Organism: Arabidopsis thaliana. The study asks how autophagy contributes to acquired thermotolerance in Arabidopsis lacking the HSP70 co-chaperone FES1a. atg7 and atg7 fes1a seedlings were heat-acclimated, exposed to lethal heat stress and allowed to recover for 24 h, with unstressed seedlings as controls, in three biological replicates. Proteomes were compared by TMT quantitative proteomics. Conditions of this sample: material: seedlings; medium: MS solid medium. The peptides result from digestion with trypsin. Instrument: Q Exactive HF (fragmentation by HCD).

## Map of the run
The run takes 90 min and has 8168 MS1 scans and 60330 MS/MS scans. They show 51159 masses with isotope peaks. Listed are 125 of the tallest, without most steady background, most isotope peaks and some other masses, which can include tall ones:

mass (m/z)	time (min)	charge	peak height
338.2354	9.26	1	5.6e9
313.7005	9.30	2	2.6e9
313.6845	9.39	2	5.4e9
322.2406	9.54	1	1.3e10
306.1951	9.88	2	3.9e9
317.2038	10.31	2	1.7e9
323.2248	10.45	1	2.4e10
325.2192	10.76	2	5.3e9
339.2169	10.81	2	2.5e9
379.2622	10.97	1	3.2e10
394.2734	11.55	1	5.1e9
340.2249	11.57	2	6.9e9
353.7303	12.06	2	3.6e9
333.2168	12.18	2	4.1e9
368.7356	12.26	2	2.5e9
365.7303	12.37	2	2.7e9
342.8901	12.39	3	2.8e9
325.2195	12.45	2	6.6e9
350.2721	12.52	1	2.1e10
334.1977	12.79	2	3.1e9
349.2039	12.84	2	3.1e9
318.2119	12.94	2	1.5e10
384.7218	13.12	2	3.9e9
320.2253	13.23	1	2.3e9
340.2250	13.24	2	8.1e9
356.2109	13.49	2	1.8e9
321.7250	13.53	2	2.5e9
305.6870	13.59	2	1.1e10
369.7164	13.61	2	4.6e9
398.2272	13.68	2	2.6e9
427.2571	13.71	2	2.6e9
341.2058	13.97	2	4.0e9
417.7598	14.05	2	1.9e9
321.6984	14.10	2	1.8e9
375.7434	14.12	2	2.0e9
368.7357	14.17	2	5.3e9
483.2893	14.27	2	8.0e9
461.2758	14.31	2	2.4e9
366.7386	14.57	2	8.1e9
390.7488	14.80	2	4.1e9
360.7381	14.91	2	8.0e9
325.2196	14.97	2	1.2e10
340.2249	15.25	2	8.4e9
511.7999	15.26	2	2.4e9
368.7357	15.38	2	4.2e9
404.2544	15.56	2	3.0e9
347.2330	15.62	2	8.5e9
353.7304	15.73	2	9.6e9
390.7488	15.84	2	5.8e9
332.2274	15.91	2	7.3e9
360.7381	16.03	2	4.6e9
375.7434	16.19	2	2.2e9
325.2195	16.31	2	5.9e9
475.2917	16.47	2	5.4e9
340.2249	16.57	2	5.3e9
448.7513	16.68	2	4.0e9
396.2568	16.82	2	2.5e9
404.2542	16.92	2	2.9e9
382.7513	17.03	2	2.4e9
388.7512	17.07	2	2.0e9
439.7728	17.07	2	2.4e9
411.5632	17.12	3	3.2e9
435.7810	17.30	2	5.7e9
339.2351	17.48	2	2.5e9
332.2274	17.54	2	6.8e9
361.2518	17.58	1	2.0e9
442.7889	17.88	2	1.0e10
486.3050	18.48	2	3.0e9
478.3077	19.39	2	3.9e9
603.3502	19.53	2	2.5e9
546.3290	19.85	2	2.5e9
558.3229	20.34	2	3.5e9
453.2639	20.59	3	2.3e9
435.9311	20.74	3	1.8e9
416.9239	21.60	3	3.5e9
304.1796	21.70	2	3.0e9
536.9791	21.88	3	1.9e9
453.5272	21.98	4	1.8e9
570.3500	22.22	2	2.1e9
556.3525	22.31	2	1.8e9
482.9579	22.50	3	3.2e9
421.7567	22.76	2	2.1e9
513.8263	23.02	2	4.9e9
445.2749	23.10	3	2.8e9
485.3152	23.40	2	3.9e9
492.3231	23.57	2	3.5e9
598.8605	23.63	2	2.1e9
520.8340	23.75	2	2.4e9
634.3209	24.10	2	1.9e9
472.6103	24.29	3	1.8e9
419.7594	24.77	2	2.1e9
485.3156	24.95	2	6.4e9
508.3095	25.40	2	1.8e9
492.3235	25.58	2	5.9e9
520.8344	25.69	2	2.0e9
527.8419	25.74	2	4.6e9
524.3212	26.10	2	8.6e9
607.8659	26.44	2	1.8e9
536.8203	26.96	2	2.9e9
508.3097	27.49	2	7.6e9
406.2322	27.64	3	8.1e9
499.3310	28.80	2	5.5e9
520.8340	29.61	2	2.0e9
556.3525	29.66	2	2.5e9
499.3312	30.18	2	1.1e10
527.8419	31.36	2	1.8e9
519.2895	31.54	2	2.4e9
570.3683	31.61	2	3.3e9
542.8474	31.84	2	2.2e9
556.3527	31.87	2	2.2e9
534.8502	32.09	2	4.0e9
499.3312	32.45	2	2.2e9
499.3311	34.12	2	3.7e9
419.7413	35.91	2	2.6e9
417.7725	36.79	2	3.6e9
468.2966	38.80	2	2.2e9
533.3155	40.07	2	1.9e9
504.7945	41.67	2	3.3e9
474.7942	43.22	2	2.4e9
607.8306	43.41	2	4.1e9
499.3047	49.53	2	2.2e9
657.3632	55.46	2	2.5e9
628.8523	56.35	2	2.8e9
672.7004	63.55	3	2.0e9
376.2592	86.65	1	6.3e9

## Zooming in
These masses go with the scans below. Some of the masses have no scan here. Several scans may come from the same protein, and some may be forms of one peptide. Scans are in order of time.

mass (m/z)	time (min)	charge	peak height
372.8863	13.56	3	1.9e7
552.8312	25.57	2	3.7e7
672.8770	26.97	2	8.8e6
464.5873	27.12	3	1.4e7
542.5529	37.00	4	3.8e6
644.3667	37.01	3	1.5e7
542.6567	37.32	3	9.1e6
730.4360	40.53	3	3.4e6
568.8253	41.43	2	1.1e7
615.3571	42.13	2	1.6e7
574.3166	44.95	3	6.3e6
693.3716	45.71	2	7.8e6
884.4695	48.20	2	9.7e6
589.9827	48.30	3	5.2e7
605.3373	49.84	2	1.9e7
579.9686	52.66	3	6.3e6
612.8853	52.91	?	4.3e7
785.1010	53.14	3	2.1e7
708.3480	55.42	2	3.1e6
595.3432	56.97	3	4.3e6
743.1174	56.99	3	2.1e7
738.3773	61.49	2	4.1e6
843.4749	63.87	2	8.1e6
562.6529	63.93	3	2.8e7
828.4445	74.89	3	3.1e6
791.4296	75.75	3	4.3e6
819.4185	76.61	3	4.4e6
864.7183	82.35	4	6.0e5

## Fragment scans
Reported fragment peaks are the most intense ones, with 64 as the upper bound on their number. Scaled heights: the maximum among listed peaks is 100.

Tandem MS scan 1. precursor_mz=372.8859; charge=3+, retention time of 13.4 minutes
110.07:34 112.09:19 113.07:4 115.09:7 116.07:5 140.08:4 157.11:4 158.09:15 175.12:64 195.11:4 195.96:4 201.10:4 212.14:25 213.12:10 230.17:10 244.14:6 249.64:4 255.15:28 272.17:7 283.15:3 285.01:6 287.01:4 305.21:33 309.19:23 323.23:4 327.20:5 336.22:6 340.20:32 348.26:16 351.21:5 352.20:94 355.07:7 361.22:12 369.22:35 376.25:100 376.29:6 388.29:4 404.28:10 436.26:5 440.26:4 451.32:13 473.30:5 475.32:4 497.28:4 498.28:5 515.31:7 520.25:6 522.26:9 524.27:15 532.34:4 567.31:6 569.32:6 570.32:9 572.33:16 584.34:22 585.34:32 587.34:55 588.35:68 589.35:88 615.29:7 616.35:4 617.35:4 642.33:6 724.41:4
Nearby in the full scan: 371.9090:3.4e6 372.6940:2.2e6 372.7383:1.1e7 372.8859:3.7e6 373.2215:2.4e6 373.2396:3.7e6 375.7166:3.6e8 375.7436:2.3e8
Candidate sequences: {"(+304.21)-AVGSHSVR": "99%"}
Protein: NAD kinase 2, chloroplastic (NADK2, Q9C5W3)
Fragment matches:
b(1): 376.25
y(1): 175.12
Imm-H: 110.07
tag ion: 305.21
Imm-R-NH3: 112.09
a(1): 348.26
y(1)-NH3: 158.09
y(3): 361.22
y(6): 642.33
y(4): 498.28
y(4)++: 249.64
y(1)-H2O: 157.11
b(3): 532.34
b(2): 475.32

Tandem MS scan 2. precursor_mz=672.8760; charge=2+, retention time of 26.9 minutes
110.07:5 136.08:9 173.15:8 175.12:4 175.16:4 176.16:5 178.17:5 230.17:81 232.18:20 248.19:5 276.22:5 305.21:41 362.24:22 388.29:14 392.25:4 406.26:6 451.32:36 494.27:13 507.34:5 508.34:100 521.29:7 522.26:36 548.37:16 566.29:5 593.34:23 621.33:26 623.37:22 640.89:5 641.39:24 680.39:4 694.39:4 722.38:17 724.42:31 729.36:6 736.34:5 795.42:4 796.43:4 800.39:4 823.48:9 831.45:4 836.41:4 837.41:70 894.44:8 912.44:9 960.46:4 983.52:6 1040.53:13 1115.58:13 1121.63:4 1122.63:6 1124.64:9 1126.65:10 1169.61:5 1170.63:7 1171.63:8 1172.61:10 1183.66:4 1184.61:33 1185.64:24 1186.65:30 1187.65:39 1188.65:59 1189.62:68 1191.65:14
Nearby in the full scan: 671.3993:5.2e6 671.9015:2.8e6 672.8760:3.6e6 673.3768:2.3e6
Candidate sequences: {"(+304.21)-GC(+57.02)VTDGK(+304.21)": "99%"}
Protein: DJ-1 protein homolog E (DJ1E, Q9ZV19)
Fragment matches:
y(2): 508.34
b(5): 837.41
tag ion: 305.21
b(2): 522.26
y(1): 451.32
y(4): 724.42
b(3): 621.33
a(3): 593.34
y(3): 623.37
b(1): 362.24
b(4): 722.38
a(2): 494.27
y(5): 823.48
b(6): 894.44
y(6): 983.52
a(4): 694.39

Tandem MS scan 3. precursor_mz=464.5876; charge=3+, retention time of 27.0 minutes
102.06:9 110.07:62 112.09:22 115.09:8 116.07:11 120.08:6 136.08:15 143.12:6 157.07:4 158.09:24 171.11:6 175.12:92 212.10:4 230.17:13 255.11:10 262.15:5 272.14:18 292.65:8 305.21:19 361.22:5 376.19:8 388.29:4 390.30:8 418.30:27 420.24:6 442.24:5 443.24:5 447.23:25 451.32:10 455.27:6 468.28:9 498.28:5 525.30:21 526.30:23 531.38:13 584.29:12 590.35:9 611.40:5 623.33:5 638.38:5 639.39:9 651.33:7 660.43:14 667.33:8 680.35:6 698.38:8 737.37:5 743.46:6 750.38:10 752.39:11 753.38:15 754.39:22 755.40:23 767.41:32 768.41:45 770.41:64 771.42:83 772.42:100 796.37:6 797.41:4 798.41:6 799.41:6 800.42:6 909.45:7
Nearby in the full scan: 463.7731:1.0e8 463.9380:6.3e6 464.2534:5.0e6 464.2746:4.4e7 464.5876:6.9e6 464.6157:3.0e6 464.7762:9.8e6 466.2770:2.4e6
Candidate sequences: {"(+304.21)-LLEM(+15.99)HANSR with an M+1 precursor": "99%"}
Protein: Elongation factor G, chloroplastic (CPEFG, Q9SI75)
Fragment matches:
y(1): 175.12
Imm-H: 110.07
b(1): 418.30
y(4): 447.23
y(1)-NH3: 158.09
Imm-R-NH3: 112.09
tag ion: 305.21
b(3): 660.43
b(2): 531.38
y(5): 584.29
Imm-E: 102.06
y(5)++: 292.65
a(1): 390.30
y(6)-CH4SO: 667.33
y(3): 376.19
y(8)-CH4SO: 909.45
b(4)-CH4SO: 743.46
y(7)-CH4SO: 796.37
y(2): 262.15

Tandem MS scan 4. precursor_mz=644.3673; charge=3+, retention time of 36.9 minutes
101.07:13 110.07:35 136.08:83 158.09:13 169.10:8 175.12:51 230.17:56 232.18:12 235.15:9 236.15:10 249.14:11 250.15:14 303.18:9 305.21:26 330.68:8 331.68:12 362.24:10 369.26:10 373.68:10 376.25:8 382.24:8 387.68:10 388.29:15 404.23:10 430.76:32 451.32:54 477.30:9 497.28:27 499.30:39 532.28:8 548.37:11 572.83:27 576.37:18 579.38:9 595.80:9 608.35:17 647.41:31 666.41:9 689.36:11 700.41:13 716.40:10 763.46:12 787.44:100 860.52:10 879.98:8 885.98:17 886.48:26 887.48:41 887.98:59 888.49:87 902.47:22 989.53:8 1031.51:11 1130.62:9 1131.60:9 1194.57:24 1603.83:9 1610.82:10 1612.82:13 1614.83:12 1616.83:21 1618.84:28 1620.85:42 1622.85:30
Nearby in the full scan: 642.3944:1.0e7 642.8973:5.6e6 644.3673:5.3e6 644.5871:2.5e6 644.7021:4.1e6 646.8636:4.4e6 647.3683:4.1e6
Candidate sequences: {"(+304.21)-K(+304.21)YEDAALQTQR": "99%"}
Protein: ABC transporter B family member 25, mitochondrial (ABCB25, Q9LVM1)
Fragment matches:
y(7): 787.44
Imm-Y: 136.08
y(1): 175.12
b(4)++: 572.83
tag ion: 305.21
y(10): 1194.57
y(8): 902.47
b(5)++: 608.35
b(7)++: 700.41
Imm-Q: 101.07
y(1)-NH3: 158.09
y(9): 1031.51
y(6): 716.40
y(3): 404.23
b(1)++: 369.26
y(2): 303.18
y(4): 532.28

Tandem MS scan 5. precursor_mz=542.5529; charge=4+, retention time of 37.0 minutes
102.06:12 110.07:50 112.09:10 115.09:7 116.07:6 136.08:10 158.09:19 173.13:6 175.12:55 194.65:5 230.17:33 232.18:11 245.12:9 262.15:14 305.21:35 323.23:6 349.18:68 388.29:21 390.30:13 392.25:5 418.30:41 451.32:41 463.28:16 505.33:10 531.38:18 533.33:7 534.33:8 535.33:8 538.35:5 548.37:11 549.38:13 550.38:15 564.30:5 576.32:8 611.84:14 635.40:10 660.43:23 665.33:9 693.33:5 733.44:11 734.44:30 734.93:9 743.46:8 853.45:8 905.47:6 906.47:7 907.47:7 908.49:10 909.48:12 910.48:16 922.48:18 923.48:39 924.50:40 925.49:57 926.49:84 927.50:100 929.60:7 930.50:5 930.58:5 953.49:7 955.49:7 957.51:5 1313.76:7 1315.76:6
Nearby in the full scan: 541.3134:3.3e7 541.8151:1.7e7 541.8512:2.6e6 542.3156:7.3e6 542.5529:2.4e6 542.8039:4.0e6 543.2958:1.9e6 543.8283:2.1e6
Candidate sequences: {"(+304.21)-LLEM(+15.99)HANSREDVK(+304.21) with an M+1 precursor": "99%"}
Protein: Elongation factor G, chloroplastic (CPEFG, Q9SI75)
Fragment matches:
Imm-H: 110.07
b(1): 418.30
y(1): 451.32
tag ion: 305.21
b(3): 660.43
b(2): 531.38
y(2): 550.38
y(8)++: 611.84
a(1): 390.30
Imm-E: 102.06
Imm-R-NH3: 112.09
y(7)++: 576.32
b(4)-CH4SO: 743.46

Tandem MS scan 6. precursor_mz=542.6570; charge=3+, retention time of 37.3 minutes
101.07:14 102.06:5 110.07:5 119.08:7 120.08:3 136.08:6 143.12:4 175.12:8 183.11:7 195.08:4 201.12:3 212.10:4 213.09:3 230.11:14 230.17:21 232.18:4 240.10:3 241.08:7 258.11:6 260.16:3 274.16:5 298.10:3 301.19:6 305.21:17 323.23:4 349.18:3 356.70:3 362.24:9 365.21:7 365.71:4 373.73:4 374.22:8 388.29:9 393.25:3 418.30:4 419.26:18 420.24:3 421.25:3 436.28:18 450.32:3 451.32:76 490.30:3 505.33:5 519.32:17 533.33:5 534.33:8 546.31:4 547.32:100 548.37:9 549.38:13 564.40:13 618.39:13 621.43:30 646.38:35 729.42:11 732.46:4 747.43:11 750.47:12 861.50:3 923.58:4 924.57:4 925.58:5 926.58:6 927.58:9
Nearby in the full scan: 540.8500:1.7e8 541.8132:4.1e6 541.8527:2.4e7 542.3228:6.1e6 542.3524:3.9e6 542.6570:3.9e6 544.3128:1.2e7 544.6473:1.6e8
Candidate sequences: {"(+304.21)-GGQVTQEGLK(+304.21) with an M+1 precursor": "99%"}
Protein: NAD kinase 2, chloroplastic (NADK2, Q9C5W3)
Fragment matches:
b(3): 547.32
y(1): 451.32
b(4): 646.38
y(3): 621.43
b(2): 419.26
a(3): 519.32
tag ion: 305.21
Imm-Q: 101.07
int. TQ: 230.11
y(2): 564.40
a(4): 618.39
y(4): 750.47
b(5): 747.43
b(5)-H2O: 729.42
b(1): 362.24
int. VT-H2O: 183.11
int. QE: 258.11
Imm-E: 102.06
y(4)-H2O: 732.46
int. TQ-H2O: 212.10
y(5)-NH3: 861.50
int. QE-H2O: 240.10
y(6)++: 490.30
int. VT: 201.12

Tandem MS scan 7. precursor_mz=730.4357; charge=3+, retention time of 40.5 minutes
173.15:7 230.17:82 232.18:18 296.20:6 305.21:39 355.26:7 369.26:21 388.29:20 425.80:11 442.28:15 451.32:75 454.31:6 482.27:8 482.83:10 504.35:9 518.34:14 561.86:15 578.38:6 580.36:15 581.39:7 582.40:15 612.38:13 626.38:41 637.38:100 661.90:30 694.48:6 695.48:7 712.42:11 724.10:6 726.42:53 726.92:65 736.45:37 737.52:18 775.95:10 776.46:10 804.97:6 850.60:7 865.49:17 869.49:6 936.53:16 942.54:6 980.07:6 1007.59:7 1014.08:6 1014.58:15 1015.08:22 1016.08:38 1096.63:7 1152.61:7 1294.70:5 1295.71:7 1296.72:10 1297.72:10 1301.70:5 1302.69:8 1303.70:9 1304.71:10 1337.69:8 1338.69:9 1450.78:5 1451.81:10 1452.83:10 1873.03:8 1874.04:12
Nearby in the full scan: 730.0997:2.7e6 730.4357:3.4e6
Candidate sequences: {"(+304.21)-K(+304.21)LGQELMEEAK(+304.21) with an M+1 precursor": "95%"}
Protein: NAD kinase 2, chloroplastic (NADK2, Q9C5W3)
Fragment matches:
y(1): 451.32
tag ion: 305.21
b(1)++: 369.26
b(1): 737.52
b(4)++: 518.34
b(2)++: 425.80
y(9): 1338.69
y(2)-H2O: 504.35
b(2): 850.60
precursor-H2O+++: 724.10
b(3)++: 454.31
b(10)++: 869.49

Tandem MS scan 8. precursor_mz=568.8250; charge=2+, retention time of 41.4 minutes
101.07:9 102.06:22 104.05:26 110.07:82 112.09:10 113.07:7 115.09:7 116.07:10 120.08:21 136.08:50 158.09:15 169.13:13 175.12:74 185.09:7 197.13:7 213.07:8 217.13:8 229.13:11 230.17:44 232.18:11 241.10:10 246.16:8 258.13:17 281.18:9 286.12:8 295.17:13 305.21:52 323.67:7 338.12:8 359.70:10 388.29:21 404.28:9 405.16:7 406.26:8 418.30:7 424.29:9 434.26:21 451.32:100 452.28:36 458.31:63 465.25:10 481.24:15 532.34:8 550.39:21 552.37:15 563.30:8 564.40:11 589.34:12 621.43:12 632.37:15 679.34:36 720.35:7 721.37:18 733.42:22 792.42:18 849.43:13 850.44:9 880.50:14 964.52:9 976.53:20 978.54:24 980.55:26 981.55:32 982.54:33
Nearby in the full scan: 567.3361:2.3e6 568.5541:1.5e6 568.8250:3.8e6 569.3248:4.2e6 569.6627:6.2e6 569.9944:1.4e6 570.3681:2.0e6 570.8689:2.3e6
Candidate sequences: {"(+304.21)-C(+57.02)VDLVAR": "98%"}
Protein: DJ-1 protein homolog E (DJ1E, Q9ZV19)
Fragment matches:
y(1): 175.12
y(4): 458.31
tag ion: 305.21
b(3): 679.34
b(4): 792.42
y(1)-NH3: 158.09
y(2)-NH3: 229.13
b(1): 465.25
Imm-R-NH3: 112.09
y(2): 246.16

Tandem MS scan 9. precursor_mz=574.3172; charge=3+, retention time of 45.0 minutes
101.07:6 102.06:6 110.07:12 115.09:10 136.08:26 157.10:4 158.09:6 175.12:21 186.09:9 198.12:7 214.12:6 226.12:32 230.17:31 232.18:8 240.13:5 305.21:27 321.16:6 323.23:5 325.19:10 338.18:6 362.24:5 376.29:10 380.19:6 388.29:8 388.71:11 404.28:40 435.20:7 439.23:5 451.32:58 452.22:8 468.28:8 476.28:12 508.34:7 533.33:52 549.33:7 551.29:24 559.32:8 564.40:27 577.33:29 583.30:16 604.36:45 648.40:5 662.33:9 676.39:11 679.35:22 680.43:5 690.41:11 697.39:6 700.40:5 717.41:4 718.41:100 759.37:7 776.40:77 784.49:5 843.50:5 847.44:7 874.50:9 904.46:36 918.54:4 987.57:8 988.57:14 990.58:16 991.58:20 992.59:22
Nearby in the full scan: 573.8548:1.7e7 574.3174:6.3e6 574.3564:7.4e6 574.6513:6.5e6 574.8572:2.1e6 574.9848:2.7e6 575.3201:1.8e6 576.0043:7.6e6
Candidate sequences: {"(+304.21)-VEANVGAPQVNYR": "99%"}
Protein: Elongation factor G, chloroplastic (CPEFG, Q9SI75)
Fragment matches:
b(4): 718.41
y(6): 776.40
b(2): 533.33
b(3): 604.36
b(1): 404.28
y(8): 904.46
int. PQ: 226.12
tag ion: 305.21
Imm-Y: 136.08
y(4): 551.29
y(5): 679.35
y(1): 175.12
y(6)++: 388.71
a(4): 690.41
a(1): 376.29
int. PQV: 325.19
b(6): 874.50
int. AN: 186.09
y(5)-NH3: 662.33
y(3): 452.22
int. PQ-CO: 198.12
y(3)-NH3: 435.20
y(6)-NH3: 759.37
y(7): 847.44
Imm-Q: 101.07
Imm-E: 102.06
y(2)-NH3: 321.16
y(1)-NH3: 158.09
y(6)-NH3++: 380.19
y(2): 338.18
int. NV: 214.12
b(4)-H2O: 700.40
int. PQVN: 439.23
int. VG: 157.10

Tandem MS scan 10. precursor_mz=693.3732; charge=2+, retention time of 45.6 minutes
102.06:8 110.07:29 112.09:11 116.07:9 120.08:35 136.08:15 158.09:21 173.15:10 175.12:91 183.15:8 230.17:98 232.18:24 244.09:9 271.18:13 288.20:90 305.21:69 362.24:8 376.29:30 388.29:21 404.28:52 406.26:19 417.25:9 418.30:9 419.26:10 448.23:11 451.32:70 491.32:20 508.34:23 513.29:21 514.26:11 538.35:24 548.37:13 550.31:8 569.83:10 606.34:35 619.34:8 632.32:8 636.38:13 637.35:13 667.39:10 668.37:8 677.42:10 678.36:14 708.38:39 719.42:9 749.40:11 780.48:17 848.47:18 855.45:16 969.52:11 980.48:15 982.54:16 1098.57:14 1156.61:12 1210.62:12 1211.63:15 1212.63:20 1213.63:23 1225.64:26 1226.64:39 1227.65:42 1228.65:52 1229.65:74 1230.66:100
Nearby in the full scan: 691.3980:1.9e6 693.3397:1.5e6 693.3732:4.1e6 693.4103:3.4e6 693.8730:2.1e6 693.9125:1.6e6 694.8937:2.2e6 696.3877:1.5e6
Candidate sequences: {"(+304.21)-TGSSAFNELR": "99%"}
Protein: ABC transporter B family member 25, mitochondrial (ABCB25, Q9LVM1)
Fragment matches:
y(1): 175.12
y(2): 288.20
tag ion: 305.21
b(5): 708.38
Imm-F: 120.08
b(9) M+2: 1213.63
y(1)-NH3: 158.09
b(9) M+1: 1212.63
b(1): 406.26
b(6): 855.45
b(9): 1211.63
y(9): 980.48
y(5): 678.36
b(4): 637.35
y(2)-NH3: 271.18
y(4)-NH3: 514.26
Imm-R-NH3: 112.09
y(6): 749.40
y(3): 417.25
b(3): 550.31
Imm-E: 102.06
b(4)-H2O: 619.34

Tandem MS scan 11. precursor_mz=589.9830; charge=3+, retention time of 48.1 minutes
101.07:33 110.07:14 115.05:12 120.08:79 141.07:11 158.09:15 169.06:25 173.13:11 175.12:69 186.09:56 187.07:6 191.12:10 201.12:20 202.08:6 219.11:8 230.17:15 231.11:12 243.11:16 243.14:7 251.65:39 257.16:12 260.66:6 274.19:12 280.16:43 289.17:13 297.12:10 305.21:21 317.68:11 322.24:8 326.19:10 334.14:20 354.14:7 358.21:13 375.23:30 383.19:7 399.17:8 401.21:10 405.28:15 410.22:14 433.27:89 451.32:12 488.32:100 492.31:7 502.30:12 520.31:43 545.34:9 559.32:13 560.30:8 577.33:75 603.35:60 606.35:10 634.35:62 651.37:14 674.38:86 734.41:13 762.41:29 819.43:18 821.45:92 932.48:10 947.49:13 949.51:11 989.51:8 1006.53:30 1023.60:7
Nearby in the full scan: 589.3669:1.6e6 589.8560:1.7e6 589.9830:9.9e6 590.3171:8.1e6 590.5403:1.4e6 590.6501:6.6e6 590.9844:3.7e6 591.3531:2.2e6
Candidate sequences: {"(+304.21)-QSGGQGQFADITVR": "99%"}
Protein: Elongation factor G, chloroplastic (CPEFG, Q9SI75)
Fragment matches:
y(4): 488.32
y(7): 821.45
b(1): 433.27
y(6): 674.38
Imm-F: 120.08
b(3): 577.33
y(1): 175.12
b(4): 634.35
y(5): 603.35
int. GQ: 186.09
b(2): 520.31
Imm-Q: 101.07
y(9): 1006.53
y(3): 375.23
b(5): 762.41
tag ion: 305.21
int. FAD: 334.14
int. TV: 201.12
b(6): 819.43
int. GGQ: 243.11
y(1)-NH3: 158.09
a(1): 405.28
b(7): 947.49
a(5): 734.41
y(3)-NH3: 358.21
b(3)-H2O: 559.32
y(2)-NH3: 257.16
b(2)-H2O: 502.30
int. GG: 115.05
y(2): 274.19
int. TV-CO: 173.13
y(8): 949.51
int. FA-CO: 191.12
y(8)-NH3: 932.48
a(4): 606.35
y(9)-NH3: 989.51
int. FA: 219.11
b(3)-NH3: 560.30
a(2): 492.31
int. SGG: 202.08
int. AD: 187.07

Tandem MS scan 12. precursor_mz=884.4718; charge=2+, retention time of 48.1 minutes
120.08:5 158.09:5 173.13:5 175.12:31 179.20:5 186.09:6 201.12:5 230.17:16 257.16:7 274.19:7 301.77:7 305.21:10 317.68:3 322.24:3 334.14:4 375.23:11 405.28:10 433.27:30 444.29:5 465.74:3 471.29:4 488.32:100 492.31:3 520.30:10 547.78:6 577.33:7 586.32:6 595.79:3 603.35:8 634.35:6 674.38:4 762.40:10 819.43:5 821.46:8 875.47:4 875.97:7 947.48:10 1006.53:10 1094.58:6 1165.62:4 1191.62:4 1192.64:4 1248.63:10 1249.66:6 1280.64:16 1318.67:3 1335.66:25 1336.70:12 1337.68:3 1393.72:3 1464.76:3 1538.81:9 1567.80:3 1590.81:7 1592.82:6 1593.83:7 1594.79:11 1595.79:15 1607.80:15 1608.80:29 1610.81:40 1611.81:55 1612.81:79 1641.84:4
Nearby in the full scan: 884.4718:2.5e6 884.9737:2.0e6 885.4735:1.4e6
The same neutral mass as scan 11, at another charge and at about the same time. Recurring here: scan 11's y(1), y(2), y(3), y(4), y(5), y(6), y(7) and y(9).
Candidate sequences: {"(+304.21)-QSGGQGQFADITVR": "99%"}
Protein: Elongation factor G, chloroplastic (CPEFG, Q9SI75)
Fragment matches:
y(4): 488.32
y(1): 175.12
b(1): 433.27
y(13): 1335.66
y(3): 375.23
y(9): 1006.53
tag ion: 305.21
b(2): 520.30
a(1): 405.28
b(5): 762.40
b(7): 947.48
y(12): 1248.63
y(5): 603.35
y(7): 821.46
precursor-NH3++: 875.97
b(13): 1593.83
b(3): 577.33
y(2): 274.19
y(2)-NH3: 257.16
y(5)-NH3: 586.32
b(4): 634.35
int. GQ: 186.09
b(6): 819.43
int. TV-CO: 173.13
Imm-F: 120.08
int. TV: 201.12
y(1)-NH3: 158.09
y(6): 674.38
precursor-H2O++: 875.47
y(4)-NH3: 471.29
int. FAD: 334.14
y(11): 1191.62
b(11): 1393.72
a(2): 492.31

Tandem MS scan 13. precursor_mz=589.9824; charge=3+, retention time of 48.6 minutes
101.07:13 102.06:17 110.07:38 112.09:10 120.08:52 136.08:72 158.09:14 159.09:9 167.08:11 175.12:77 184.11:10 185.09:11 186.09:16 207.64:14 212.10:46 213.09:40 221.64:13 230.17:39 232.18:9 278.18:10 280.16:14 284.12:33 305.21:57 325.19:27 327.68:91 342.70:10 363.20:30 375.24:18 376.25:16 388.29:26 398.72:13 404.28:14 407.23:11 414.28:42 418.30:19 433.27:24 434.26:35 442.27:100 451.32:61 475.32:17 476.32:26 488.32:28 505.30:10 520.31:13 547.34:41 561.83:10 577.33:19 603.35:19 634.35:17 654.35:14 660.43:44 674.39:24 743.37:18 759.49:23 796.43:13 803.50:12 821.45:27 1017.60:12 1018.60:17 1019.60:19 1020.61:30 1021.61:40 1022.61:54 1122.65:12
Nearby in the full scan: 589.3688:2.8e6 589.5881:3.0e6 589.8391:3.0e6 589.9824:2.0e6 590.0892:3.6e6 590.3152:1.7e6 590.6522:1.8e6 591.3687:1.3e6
Same precursor as scan 11. The peaks in common include scan 11's b(3), b(4), y(1), y(3), y(4), y(5), y(6) and y(7).
Candidate sequences: {"(+304.21)-QSGGQGQFADITVR": "99%"}
Protein: Elongation factor G, chloroplastic (CPEFG, Q9SI75)
Fragment matches:
y(1): 175.12
tag ion: 305.21
Imm-F: 120.08
y(4): 488.32
y(7): 821.45
y(6): 674.39
b(1): 433.27
y(5): 603.35
b(3): 577.33
y(3): 375.24
b(4): 634.35
y(1)-NH3: 158.09
Imm-Q: 101.07
b(2): 520.31
Imm-R-NH3: 112.09

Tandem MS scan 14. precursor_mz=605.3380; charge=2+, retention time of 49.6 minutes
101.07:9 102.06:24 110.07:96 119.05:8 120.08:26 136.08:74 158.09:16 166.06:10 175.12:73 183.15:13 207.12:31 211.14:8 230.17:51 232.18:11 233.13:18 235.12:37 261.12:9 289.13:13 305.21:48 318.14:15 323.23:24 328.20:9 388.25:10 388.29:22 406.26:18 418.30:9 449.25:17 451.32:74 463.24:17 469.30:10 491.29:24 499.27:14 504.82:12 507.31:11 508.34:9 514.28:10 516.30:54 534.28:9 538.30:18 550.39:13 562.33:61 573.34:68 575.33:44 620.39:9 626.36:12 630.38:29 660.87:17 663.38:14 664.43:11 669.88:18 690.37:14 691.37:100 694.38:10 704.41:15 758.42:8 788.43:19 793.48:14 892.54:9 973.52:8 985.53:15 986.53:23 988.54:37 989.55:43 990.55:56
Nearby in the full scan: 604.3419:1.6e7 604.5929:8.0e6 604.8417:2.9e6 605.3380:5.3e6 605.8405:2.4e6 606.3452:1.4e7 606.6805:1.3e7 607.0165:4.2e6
Candidate sequences: {"(+304.21)-M(+15.99)LEPIMR": "90%"}
Protein: Elongation factor G, chloroplastic (CPEFG, Q9SI75)
Fragment matches:
y(1): 175.12
precursor-CH4SO++: 573.34
y(4): 516.30
tag ion: 305.21
b(3)-CH4SO: 630.38
Imm-E: 102.06
y(1)-NH3: 158.09
y(4)-NH3: 499.27
y(2)-NH3: 289.13
b(3): 694.38
y(6): 758.42

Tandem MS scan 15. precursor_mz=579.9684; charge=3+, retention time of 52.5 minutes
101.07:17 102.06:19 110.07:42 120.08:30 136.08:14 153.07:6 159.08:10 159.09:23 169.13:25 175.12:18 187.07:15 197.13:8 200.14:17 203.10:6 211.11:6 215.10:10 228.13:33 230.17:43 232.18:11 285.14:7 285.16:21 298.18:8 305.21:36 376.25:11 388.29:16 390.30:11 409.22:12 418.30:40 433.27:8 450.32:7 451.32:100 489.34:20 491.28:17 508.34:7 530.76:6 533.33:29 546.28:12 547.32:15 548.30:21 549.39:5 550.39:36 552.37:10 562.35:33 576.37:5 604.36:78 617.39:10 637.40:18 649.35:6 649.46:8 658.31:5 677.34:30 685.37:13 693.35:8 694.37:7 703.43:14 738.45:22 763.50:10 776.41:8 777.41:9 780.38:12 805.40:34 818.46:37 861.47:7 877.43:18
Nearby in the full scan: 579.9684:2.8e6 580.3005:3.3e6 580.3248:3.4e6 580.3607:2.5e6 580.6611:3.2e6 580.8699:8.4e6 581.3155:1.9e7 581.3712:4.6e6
Candidate sequences: {"(+304.21)-LAQEDPSFHFSR": "99%"}
Protein: Elongation factor G, chloroplastic (CPEFG, Q9SI75)
Fragment matches:
Imm-H: 110.07
b(1): 418.30
tag ion: 305.21
Imm-F: 120.08
b(2): 489.34
Imm-E: 102.06
y(7): 877.43
y(1): 175.12
Imm-Q: 101.07
y(6): 780.38
y(4): 546.28
y(3): 409.22
a(1): 390.30
b(3): 617.39
y(5): 693.35
b(5): 861.47

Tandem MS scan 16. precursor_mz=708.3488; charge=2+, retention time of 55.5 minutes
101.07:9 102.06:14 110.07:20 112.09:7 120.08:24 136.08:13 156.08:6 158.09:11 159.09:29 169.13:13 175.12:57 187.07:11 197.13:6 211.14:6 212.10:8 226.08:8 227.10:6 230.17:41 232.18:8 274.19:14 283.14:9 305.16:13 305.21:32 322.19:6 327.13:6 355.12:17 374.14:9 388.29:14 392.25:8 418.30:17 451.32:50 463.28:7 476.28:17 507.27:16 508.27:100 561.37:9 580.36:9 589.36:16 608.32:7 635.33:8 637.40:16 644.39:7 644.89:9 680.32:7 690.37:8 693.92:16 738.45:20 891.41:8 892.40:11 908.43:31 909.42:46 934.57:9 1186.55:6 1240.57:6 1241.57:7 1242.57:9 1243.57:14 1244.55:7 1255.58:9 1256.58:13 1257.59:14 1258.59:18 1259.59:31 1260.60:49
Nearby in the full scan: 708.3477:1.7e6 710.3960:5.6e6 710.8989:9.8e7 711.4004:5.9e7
Candidate sequences: {"(+304.21)-SDQTGDWFR": "99%"}
Protein: NAD kinase 2, chloroplastic (NADK2, Q9C5W3)
Fragment matches:
y(3): 508.27
y(1): 175.12
y(7): 909.42
tag ion: 305.21
b(6): 908.43
Imm-W: 159.09
Imm-F: 120.08
b(2): 507.27
b(8) M+2: 1243.57
y(2)-NH3: 305.16
y(7)-NH3: 892.40
y(1)-NH3: 158.09
b(8) M+1: 1242.57
Imm-Q: 101.07
b(6)-NH3: 891.41
b(1): 392.25
b(3): 635.33
Imm-R-NH3: 112.09
b(8): 1241.57
y(5): 680.32
y(2): 322.19

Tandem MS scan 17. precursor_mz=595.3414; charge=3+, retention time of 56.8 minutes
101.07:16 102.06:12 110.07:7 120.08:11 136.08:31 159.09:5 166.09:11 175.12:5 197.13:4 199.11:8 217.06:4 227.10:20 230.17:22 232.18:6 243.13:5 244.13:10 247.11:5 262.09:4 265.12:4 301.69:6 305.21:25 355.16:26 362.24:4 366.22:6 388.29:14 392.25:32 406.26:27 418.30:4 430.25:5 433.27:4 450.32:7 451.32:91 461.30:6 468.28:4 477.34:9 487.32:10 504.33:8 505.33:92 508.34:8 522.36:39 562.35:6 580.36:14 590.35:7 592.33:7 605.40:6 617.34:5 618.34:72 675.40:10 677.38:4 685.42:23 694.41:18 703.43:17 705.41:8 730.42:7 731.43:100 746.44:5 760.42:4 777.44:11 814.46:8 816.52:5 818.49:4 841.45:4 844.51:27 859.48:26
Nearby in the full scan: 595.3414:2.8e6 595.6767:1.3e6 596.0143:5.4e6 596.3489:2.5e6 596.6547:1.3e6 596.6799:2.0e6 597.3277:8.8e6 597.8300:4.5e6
Candidate sequences: {"(+304.21)-SPELLVM(+15.99)NEK(+304.21)": "99%"}
Protein: DJ-1 protein homolog E (DJ1E, Q9ZV19)
Fragment matches:
b(4): 731.43
y(1): 451.32
b(3): 618.34
b(1): 392.25
b(5): 844.51
tag ion: 305.21
y(3): 694.41
a(4): 703.43
y(2): 580.36
Imm-E: 102.06
y(4)-CH4SO: 777.44
a(3): 590.35
a(2): 461.30
y(2)-H2O: 562.35
a(5): 816.52
y(3)-NH3: 677.38

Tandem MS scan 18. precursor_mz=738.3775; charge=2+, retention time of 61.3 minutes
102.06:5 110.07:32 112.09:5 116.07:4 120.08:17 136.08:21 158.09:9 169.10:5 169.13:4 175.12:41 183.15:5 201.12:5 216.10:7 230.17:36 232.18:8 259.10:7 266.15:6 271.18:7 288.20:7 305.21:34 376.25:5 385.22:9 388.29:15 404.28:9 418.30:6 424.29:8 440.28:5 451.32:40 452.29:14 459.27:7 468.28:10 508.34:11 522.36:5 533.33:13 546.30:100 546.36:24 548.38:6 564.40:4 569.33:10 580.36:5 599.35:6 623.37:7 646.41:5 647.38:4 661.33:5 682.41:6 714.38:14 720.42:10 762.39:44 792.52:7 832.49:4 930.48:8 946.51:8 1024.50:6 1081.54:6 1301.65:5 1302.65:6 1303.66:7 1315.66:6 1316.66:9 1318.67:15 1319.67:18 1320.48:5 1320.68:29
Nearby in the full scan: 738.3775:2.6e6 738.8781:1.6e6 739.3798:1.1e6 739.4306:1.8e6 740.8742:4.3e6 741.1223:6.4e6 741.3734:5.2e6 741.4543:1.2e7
Candidate sequences: {"(+304.21)-FFDTDSGNIR": "99%"}
Protein: ABC transporter B family member 25, mitochondrial (ABCB25, Q9LVM1)
Fragment matches:
y(5): 546.30
y(1): 175.12
tag ion: 305.21
Imm-F: 120.08
b(1): 452.29
b(3): 714.38
y(3)-NH3: 385.22
y(1)-NH3: 158.09
a(1): 424.29
y(2): 288.20
int. SGN: 259.10
y(2)-NH3: 271.18
y(4): 459.27
b(2): 599.35
Imm-R-NH3: 112.09
y(6): 661.33

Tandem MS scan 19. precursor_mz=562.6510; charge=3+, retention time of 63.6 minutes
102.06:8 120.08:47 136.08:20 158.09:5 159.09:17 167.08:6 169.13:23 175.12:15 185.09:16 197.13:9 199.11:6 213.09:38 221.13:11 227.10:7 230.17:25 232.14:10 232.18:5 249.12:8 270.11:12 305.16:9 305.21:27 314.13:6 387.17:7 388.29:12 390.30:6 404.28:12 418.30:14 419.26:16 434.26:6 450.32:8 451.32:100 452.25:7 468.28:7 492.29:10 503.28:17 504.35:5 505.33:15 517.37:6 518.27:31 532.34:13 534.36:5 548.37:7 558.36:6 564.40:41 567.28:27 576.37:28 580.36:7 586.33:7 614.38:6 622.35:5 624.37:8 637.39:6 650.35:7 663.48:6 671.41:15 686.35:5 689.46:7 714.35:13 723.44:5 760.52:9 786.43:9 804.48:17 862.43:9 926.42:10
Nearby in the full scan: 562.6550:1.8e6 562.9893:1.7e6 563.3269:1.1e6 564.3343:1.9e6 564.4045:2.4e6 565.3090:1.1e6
Candidate sequences: {"(+304.21)-M(+15.99)DFPDPVIK(+304.21)": "99%"}
Protein: Elongation factor G, chloroplastic (CPEFG, Q9SI75)
Fragment matches:
y(1): 451.32
Imm-F: 120.08
y(2): 564.40
tag ion: 305.21
b(2): 567.28
b(2)-CH4SO: 503.28
b(3): 714.35
b(5): 926.42
y(4): 760.52
b(1): 452.25
b(3)-CH4SO: 650.35
y(3): 663.48
a(3): 686.35
Likely interfering peptide: (+304.21)-LSAIDPDGYK(+304.21) [z=3] - b(2) 505.33, b(3) 576.37, y(2) 614.38, y(3) 671.41, b(4) 689.46, y(4) 786.43, b(5) 804.48

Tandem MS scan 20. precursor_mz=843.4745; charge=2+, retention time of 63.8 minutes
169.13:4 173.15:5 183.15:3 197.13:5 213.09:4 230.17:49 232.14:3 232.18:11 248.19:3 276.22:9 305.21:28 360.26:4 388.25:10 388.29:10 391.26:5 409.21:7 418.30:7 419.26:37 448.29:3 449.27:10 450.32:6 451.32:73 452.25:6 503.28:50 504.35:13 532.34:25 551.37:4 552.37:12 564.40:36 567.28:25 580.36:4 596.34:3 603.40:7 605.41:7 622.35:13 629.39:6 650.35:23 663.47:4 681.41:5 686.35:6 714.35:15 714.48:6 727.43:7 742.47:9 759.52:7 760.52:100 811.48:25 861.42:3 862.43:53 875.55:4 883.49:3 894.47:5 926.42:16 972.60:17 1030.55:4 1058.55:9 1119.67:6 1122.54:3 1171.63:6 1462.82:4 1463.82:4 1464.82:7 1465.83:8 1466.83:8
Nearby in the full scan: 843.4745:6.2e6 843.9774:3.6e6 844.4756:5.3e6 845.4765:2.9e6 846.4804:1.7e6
Same neutral mass as scan 19, at another charge and at about the same time. The peaks in common include scan 19's b(1), b(2), b(3), b(5), y(1), y(2), y(3) and y(4).
Candidate sequences: {"(+304.21)-M(+15.99)DFPDPVIK(+304.21)": "99%"}
Protein: Elongation factor G, chloroplastic (CPEFG, Q9SI75)
Fragment matches:
y(4): 760.52
y(1): 451.32
b(5)-CH4SO: 862.43
b(2)-CH4SO: 503.28
y(2): 564.40
tag ion: 305.21
b(2): 567.28
precursor-CH4SO++: 811.48
b(3)-CH4SO: 650.35
y(6): 972.60
b(5): 926.42
b(3): 714.35
b(7)-CH4SO: 1058.55
int. PDPV: 409.21
y(7): 1119.67
a(3): 686.35
b(1): 452.25
b(8)-CH4SO: 1171.63
y(3): 663.47
y(5): 875.55
b(7): 1122.54

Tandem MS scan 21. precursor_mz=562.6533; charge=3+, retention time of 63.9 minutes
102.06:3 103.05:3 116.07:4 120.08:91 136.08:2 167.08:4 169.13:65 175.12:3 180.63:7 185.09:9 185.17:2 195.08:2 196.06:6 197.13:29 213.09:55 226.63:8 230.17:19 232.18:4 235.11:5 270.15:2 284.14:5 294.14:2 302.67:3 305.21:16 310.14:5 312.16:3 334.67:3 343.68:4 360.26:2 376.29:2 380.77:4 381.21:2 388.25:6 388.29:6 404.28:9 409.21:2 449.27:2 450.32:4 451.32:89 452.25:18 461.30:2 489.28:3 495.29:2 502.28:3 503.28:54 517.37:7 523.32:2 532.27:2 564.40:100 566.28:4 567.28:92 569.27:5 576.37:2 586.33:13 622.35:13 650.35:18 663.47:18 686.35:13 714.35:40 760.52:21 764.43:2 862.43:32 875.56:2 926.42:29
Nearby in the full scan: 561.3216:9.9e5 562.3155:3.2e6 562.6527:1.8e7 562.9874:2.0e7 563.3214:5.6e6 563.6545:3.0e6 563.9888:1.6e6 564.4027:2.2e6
The same neutral mass as scan 20, at another charge and at about the same time. Shared peaks include scan 20's b(1), b(2), b(3), b(5), y(1), y(2), y(3) and y(4).
Candidate sequences: {"(+304.21)-M(+15.99)DFPDPVIK(+304.21)": "99%"}
Protein: Elongation factor G, chloroplastic (CPEFG, Q9SI75)
Fragment matches:
y(2): 564.40
b(2): 567.28
Imm-F: 120.08
y(1): 451.32
int. PV-CO: 169.13
int. PD: 213.09
b(2)-CH4SO: 503.28
b(3): 714.35
b(5)-CH4SO: 862.43
b(5): 926.42
int. PV: 197.13
y(4): 760.52
b(1): 452.25
y(3): 663.47
b(3)-CH4SO: 650.35
tag ion: 305.21
a(3): 686.35
int. PD-CO: 185.09
int. PDP: 310.14
y(4)++: 380.77
int. DPV: 312.16
int. PDPV: 409.21

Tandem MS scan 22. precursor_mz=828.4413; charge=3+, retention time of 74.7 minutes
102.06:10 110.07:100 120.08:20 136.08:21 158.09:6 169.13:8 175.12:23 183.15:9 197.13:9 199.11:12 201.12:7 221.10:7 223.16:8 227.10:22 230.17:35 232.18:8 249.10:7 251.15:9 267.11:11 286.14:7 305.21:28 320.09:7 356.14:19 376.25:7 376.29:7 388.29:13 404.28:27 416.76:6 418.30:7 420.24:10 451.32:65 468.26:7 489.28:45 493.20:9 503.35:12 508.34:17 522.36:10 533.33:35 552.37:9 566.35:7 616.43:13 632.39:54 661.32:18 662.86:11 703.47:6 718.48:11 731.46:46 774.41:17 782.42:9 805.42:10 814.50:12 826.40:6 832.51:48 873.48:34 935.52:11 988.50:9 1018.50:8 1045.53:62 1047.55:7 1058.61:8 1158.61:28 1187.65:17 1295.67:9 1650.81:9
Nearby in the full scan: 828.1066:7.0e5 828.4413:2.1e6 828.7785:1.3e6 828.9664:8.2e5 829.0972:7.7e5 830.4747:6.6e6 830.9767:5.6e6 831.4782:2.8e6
Candidate sequences: {"(+304.21)-VEVVTPEEHLGDVIGDLNSR with an M+1 precursor": "99%"}
Protein: Elongation factor G, chloroplastic (CPEFG, Q9SI75)
Fragment matches:
Imm-H: 110.07
y(10): 1045.53
b(3): 632.39
b(5): 832.51
b(4): 731.46
y(4): 489.28
b(2): 533.33
y(8): 873.48
y(11): 1158.61
tag ion: 305.21
b(1): 404.28
y(1): 175.12
int. PE: 227.10
int. PEE: 356.14
y(6): 661.32
y(7): 774.41
b(8): 1187.65
b(5)-H2O: 814.50
int. TP: 199.11
b(9)++: 662.86
int. EH: 267.11
Imm-E: 102.06
b(12)++: 805.42
y(9): 988.50
int. HL: 251.15
y(12): 1295.67
y(15): 1650.81
int. PEEH: 493.20
b(7): 1058.61
int. HL-CO: 223.16
a(1): 376.29
int. EH-H2O: 249.10
int. LGD: 286.14
int. VT: 201.12
a(4): 703.47
y(1)-NH3: 158.09

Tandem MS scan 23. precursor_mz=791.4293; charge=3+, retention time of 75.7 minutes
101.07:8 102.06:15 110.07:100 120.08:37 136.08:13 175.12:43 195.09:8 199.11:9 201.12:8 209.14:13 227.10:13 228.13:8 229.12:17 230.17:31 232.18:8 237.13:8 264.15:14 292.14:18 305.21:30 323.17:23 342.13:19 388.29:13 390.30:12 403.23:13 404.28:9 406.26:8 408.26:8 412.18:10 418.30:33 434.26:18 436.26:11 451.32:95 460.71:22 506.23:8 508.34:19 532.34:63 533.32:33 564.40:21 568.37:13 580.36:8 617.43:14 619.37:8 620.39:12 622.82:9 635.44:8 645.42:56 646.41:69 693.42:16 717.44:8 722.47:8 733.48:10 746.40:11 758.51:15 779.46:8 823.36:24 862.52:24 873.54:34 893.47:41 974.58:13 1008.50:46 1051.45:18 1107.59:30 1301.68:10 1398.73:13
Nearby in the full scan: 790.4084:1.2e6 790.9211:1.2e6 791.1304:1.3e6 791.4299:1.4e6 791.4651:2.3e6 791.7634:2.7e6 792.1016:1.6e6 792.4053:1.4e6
Candidate sequences: {"(+304.21)-INIIDTPGHVDFTLEVER": "99%"}
Protein: Elongation factor G, chloroplastic (CPEFG, Q9SI75)
Fragment matches:
Imm-H: 110.07
b(2): 532.34
b(3): 645.42
y(8): 1008.50
y(1): 175.12
y(7): 893.47
Imm-F: 120.08
b(5): 873.54
b(1): 418.30
tag ion: 305.21
int. PGH: 292.14
Imm-E: 102.06
b(4): 758.51
a(3): 617.43
y(3): 403.23
b(6): 974.58
a(1): 390.30
y(6): 746.40
y(10)++: 622.82
int. PGHVD: 506.23

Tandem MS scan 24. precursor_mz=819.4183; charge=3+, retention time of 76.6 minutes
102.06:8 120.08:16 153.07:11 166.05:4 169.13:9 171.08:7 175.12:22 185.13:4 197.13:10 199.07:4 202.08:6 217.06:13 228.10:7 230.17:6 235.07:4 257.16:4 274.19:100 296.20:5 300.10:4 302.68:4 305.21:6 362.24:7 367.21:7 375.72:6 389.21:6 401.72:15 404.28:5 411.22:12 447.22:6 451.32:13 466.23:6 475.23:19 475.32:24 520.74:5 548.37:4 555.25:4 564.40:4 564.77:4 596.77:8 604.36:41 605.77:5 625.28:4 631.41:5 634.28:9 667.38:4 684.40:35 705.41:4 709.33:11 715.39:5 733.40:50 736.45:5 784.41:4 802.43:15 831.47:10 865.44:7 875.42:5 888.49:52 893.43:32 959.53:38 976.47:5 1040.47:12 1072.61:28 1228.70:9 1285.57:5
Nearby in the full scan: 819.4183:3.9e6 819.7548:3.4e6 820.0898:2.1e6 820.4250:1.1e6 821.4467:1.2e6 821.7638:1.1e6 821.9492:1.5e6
Candidate sequences: {"(+304.21)-GLEEC(+57.02)M(+15.99)STGVLAGFPVVDVR": "99%"}
Protein: Elongation factor G, chloroplastic (CPEFG, Q9SI75)
Fragment matches:
y(2): 274.19
y(8): 888.49
b(4): 733.40
b(3): 604.36
y(9): 959.53
y(6): 684.40
b(5): 893.43
y(10): 1072.61
b(2): 475.32
y(1): 175.12
Imm-F: 120.08
int. M(+15.99)S-H2O: 217.06
int. PVVD: 411.22
b(6): 1040.47
y(7): 831.47
int. PV: 197.13
y(12): 1228.70
int. PV-CO: 169.13
Imm-E: 102.06
a(5): 865.44
b(1): 362.24
y(3): 389.21
tag ion: 305.21
b(4)-H2O: 715.39
b(5)-H2O: 875.42
b(9): 1285.57
b(6)-CH4SO: 976.47
int. PVV: 296.20
int. M(+15.99)S: 235.07
y(2)-NH3: 257.16
a(4): 705.41
y(6)-NH3: 667.38
int. LA: 185.13

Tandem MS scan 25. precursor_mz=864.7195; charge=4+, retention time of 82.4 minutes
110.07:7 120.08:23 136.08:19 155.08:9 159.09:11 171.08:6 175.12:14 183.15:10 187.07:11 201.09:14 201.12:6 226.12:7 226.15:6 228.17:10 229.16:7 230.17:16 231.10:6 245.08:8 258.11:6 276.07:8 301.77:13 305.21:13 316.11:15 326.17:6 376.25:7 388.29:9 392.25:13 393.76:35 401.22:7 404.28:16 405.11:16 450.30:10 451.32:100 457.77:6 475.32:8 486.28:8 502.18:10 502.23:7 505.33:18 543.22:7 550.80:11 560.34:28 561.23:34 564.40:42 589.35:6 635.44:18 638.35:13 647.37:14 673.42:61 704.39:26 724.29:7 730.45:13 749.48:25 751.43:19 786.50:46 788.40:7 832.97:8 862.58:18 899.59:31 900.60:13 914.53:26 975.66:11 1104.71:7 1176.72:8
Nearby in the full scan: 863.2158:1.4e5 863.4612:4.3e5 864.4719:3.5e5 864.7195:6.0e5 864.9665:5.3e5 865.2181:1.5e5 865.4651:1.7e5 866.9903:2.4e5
Candidate sequences: {"(+304.21)-SPAILLC(+57.02)DEATSALDSTTEAEILNALK(+304.21) with an M+1 precursor": "90%"}
Protein: ABC transporter B family member 25, mitochondrial (ABCB25, Q9LVM1)
Fragment matches:
y(1): 451.32
b(4): 673.42
b(5): 786.50
y(2): 564.40
b(6): 899.59
b(3): 560.34
y(4): 749.48
y(3): 635.44
y(5): 862.58
int. C(+57.02)DE: 405.11
int. DEA: 316.11
b(1): 392.25
tag ion: 305.21
y(6): 975.66
int. LLC(+57.02)D: 502.23

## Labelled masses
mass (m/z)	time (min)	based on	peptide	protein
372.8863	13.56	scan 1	(+304.21)-AVGSHSVR	NADK2
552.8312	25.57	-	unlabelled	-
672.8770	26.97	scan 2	(+304.21)-GC(+57.02)VTDGK(+304.21)	DJ1E
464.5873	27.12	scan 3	(+304.21)-LLEM(+15.99)HANSR with an M+1 precursor	CPEFG
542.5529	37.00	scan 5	(+304.21)-LLEM(+15.99)HANSREDVK(+304.21) with an M+1 precursor	CPEFG
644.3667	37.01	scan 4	(+304.21)-K(+304.21)YEDAALQTQR	ABCB25
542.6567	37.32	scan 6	(+304.21)-GGQVTQEGLK(+304.21) with an M+1 precursor	NADK2
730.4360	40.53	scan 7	(+304.21)-K(+304.21)LGQELMEEAK(+304.21) with an M+1 precursor	NADK2
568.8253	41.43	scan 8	(+304.21)-C(+57.02)VDLVAR	DJ1E
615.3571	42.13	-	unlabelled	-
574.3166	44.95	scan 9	(+304.21)-VEANVGAPQVNYR	CPEFG
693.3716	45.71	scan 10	(+304.21)-TGSSAFNELR	ABCB25
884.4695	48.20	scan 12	(+304.21)-QSGGQGQFADITVR	CPEFG
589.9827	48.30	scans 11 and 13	(+304.21)-QSGGQGQFADITVR	CPEFG
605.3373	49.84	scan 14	(+304.21)-M(+15.99)LEPIMR	CPEFG
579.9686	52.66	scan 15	(+304.21)-LAQEDPSFHFSR	CPEFG
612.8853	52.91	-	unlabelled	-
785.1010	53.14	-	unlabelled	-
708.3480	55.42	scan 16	(+304.21)-SDQTGDWFR	NADK2
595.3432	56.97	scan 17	(+304.21)-SPELLVM(+15.99)NEK(+304.21)	DJ1E
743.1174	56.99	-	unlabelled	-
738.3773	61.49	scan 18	(+304.21)-FFDTDSGNIR	ABCB25
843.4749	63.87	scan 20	(+304.21)-M(+15.99)DFPDPVIK(+304.21)	CPEFG
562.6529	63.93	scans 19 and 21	(+304.21)-M(+15.99)DFPDPVIK(+304.21)	CPEFG
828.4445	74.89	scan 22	(+304.21)-VEVVTPEEHLGDVIGDLNSR with an M+1 precursor	CPEFG
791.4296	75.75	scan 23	(+304.21)-INIIDTPGHVDFTLEVER	CPEFG
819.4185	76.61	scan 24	(+304.21)-GLEEC(+57.02)M(+15.99)STGVLAGFPVVDVR	CPEFG
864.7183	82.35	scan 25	(+304.21)-SPAILLC(+57.02)DEATSALDSTTEAEILNALK(+304.21) with an M+1 precursor	ABCB25

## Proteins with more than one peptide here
- Scans 1, 6, 7 and 16: 4 peptides of NAD kinase 2, chloroplastic (NADK2, Q9C5W3). These scans cover residues 278-287, 587-594, 685-695 and 960-968 of its 985 residues.
- Scans 2, 8 and 17: 3 peptides of DJ-1 protein homolog E (DJ1E, Q9ZV19). These scans cover residues 104-110, 298-307 and 365-371 of its 398 residues.
- Scans 3, 5, 9, 11, 12, 13, 14, 15, 19, 20, 21, 22, 23 and 24: 10 peptides of Elongation factor G, chloroplastic (CPEFG, Q9SI75). These scans cover residues 163-180, 442-454, 488-496, 517-528, 558-570, 586-599, 631-650 and 687-713 of its 783 residues.
- Scans 4, 10, 18 and 25: 4 peptides of ABC transporter B family member 25, mitochondrial (ABCB25, Q9LVM1). These scans cover residues 210-219, 371-381, 528-537 and 633-659 of its 728 residues.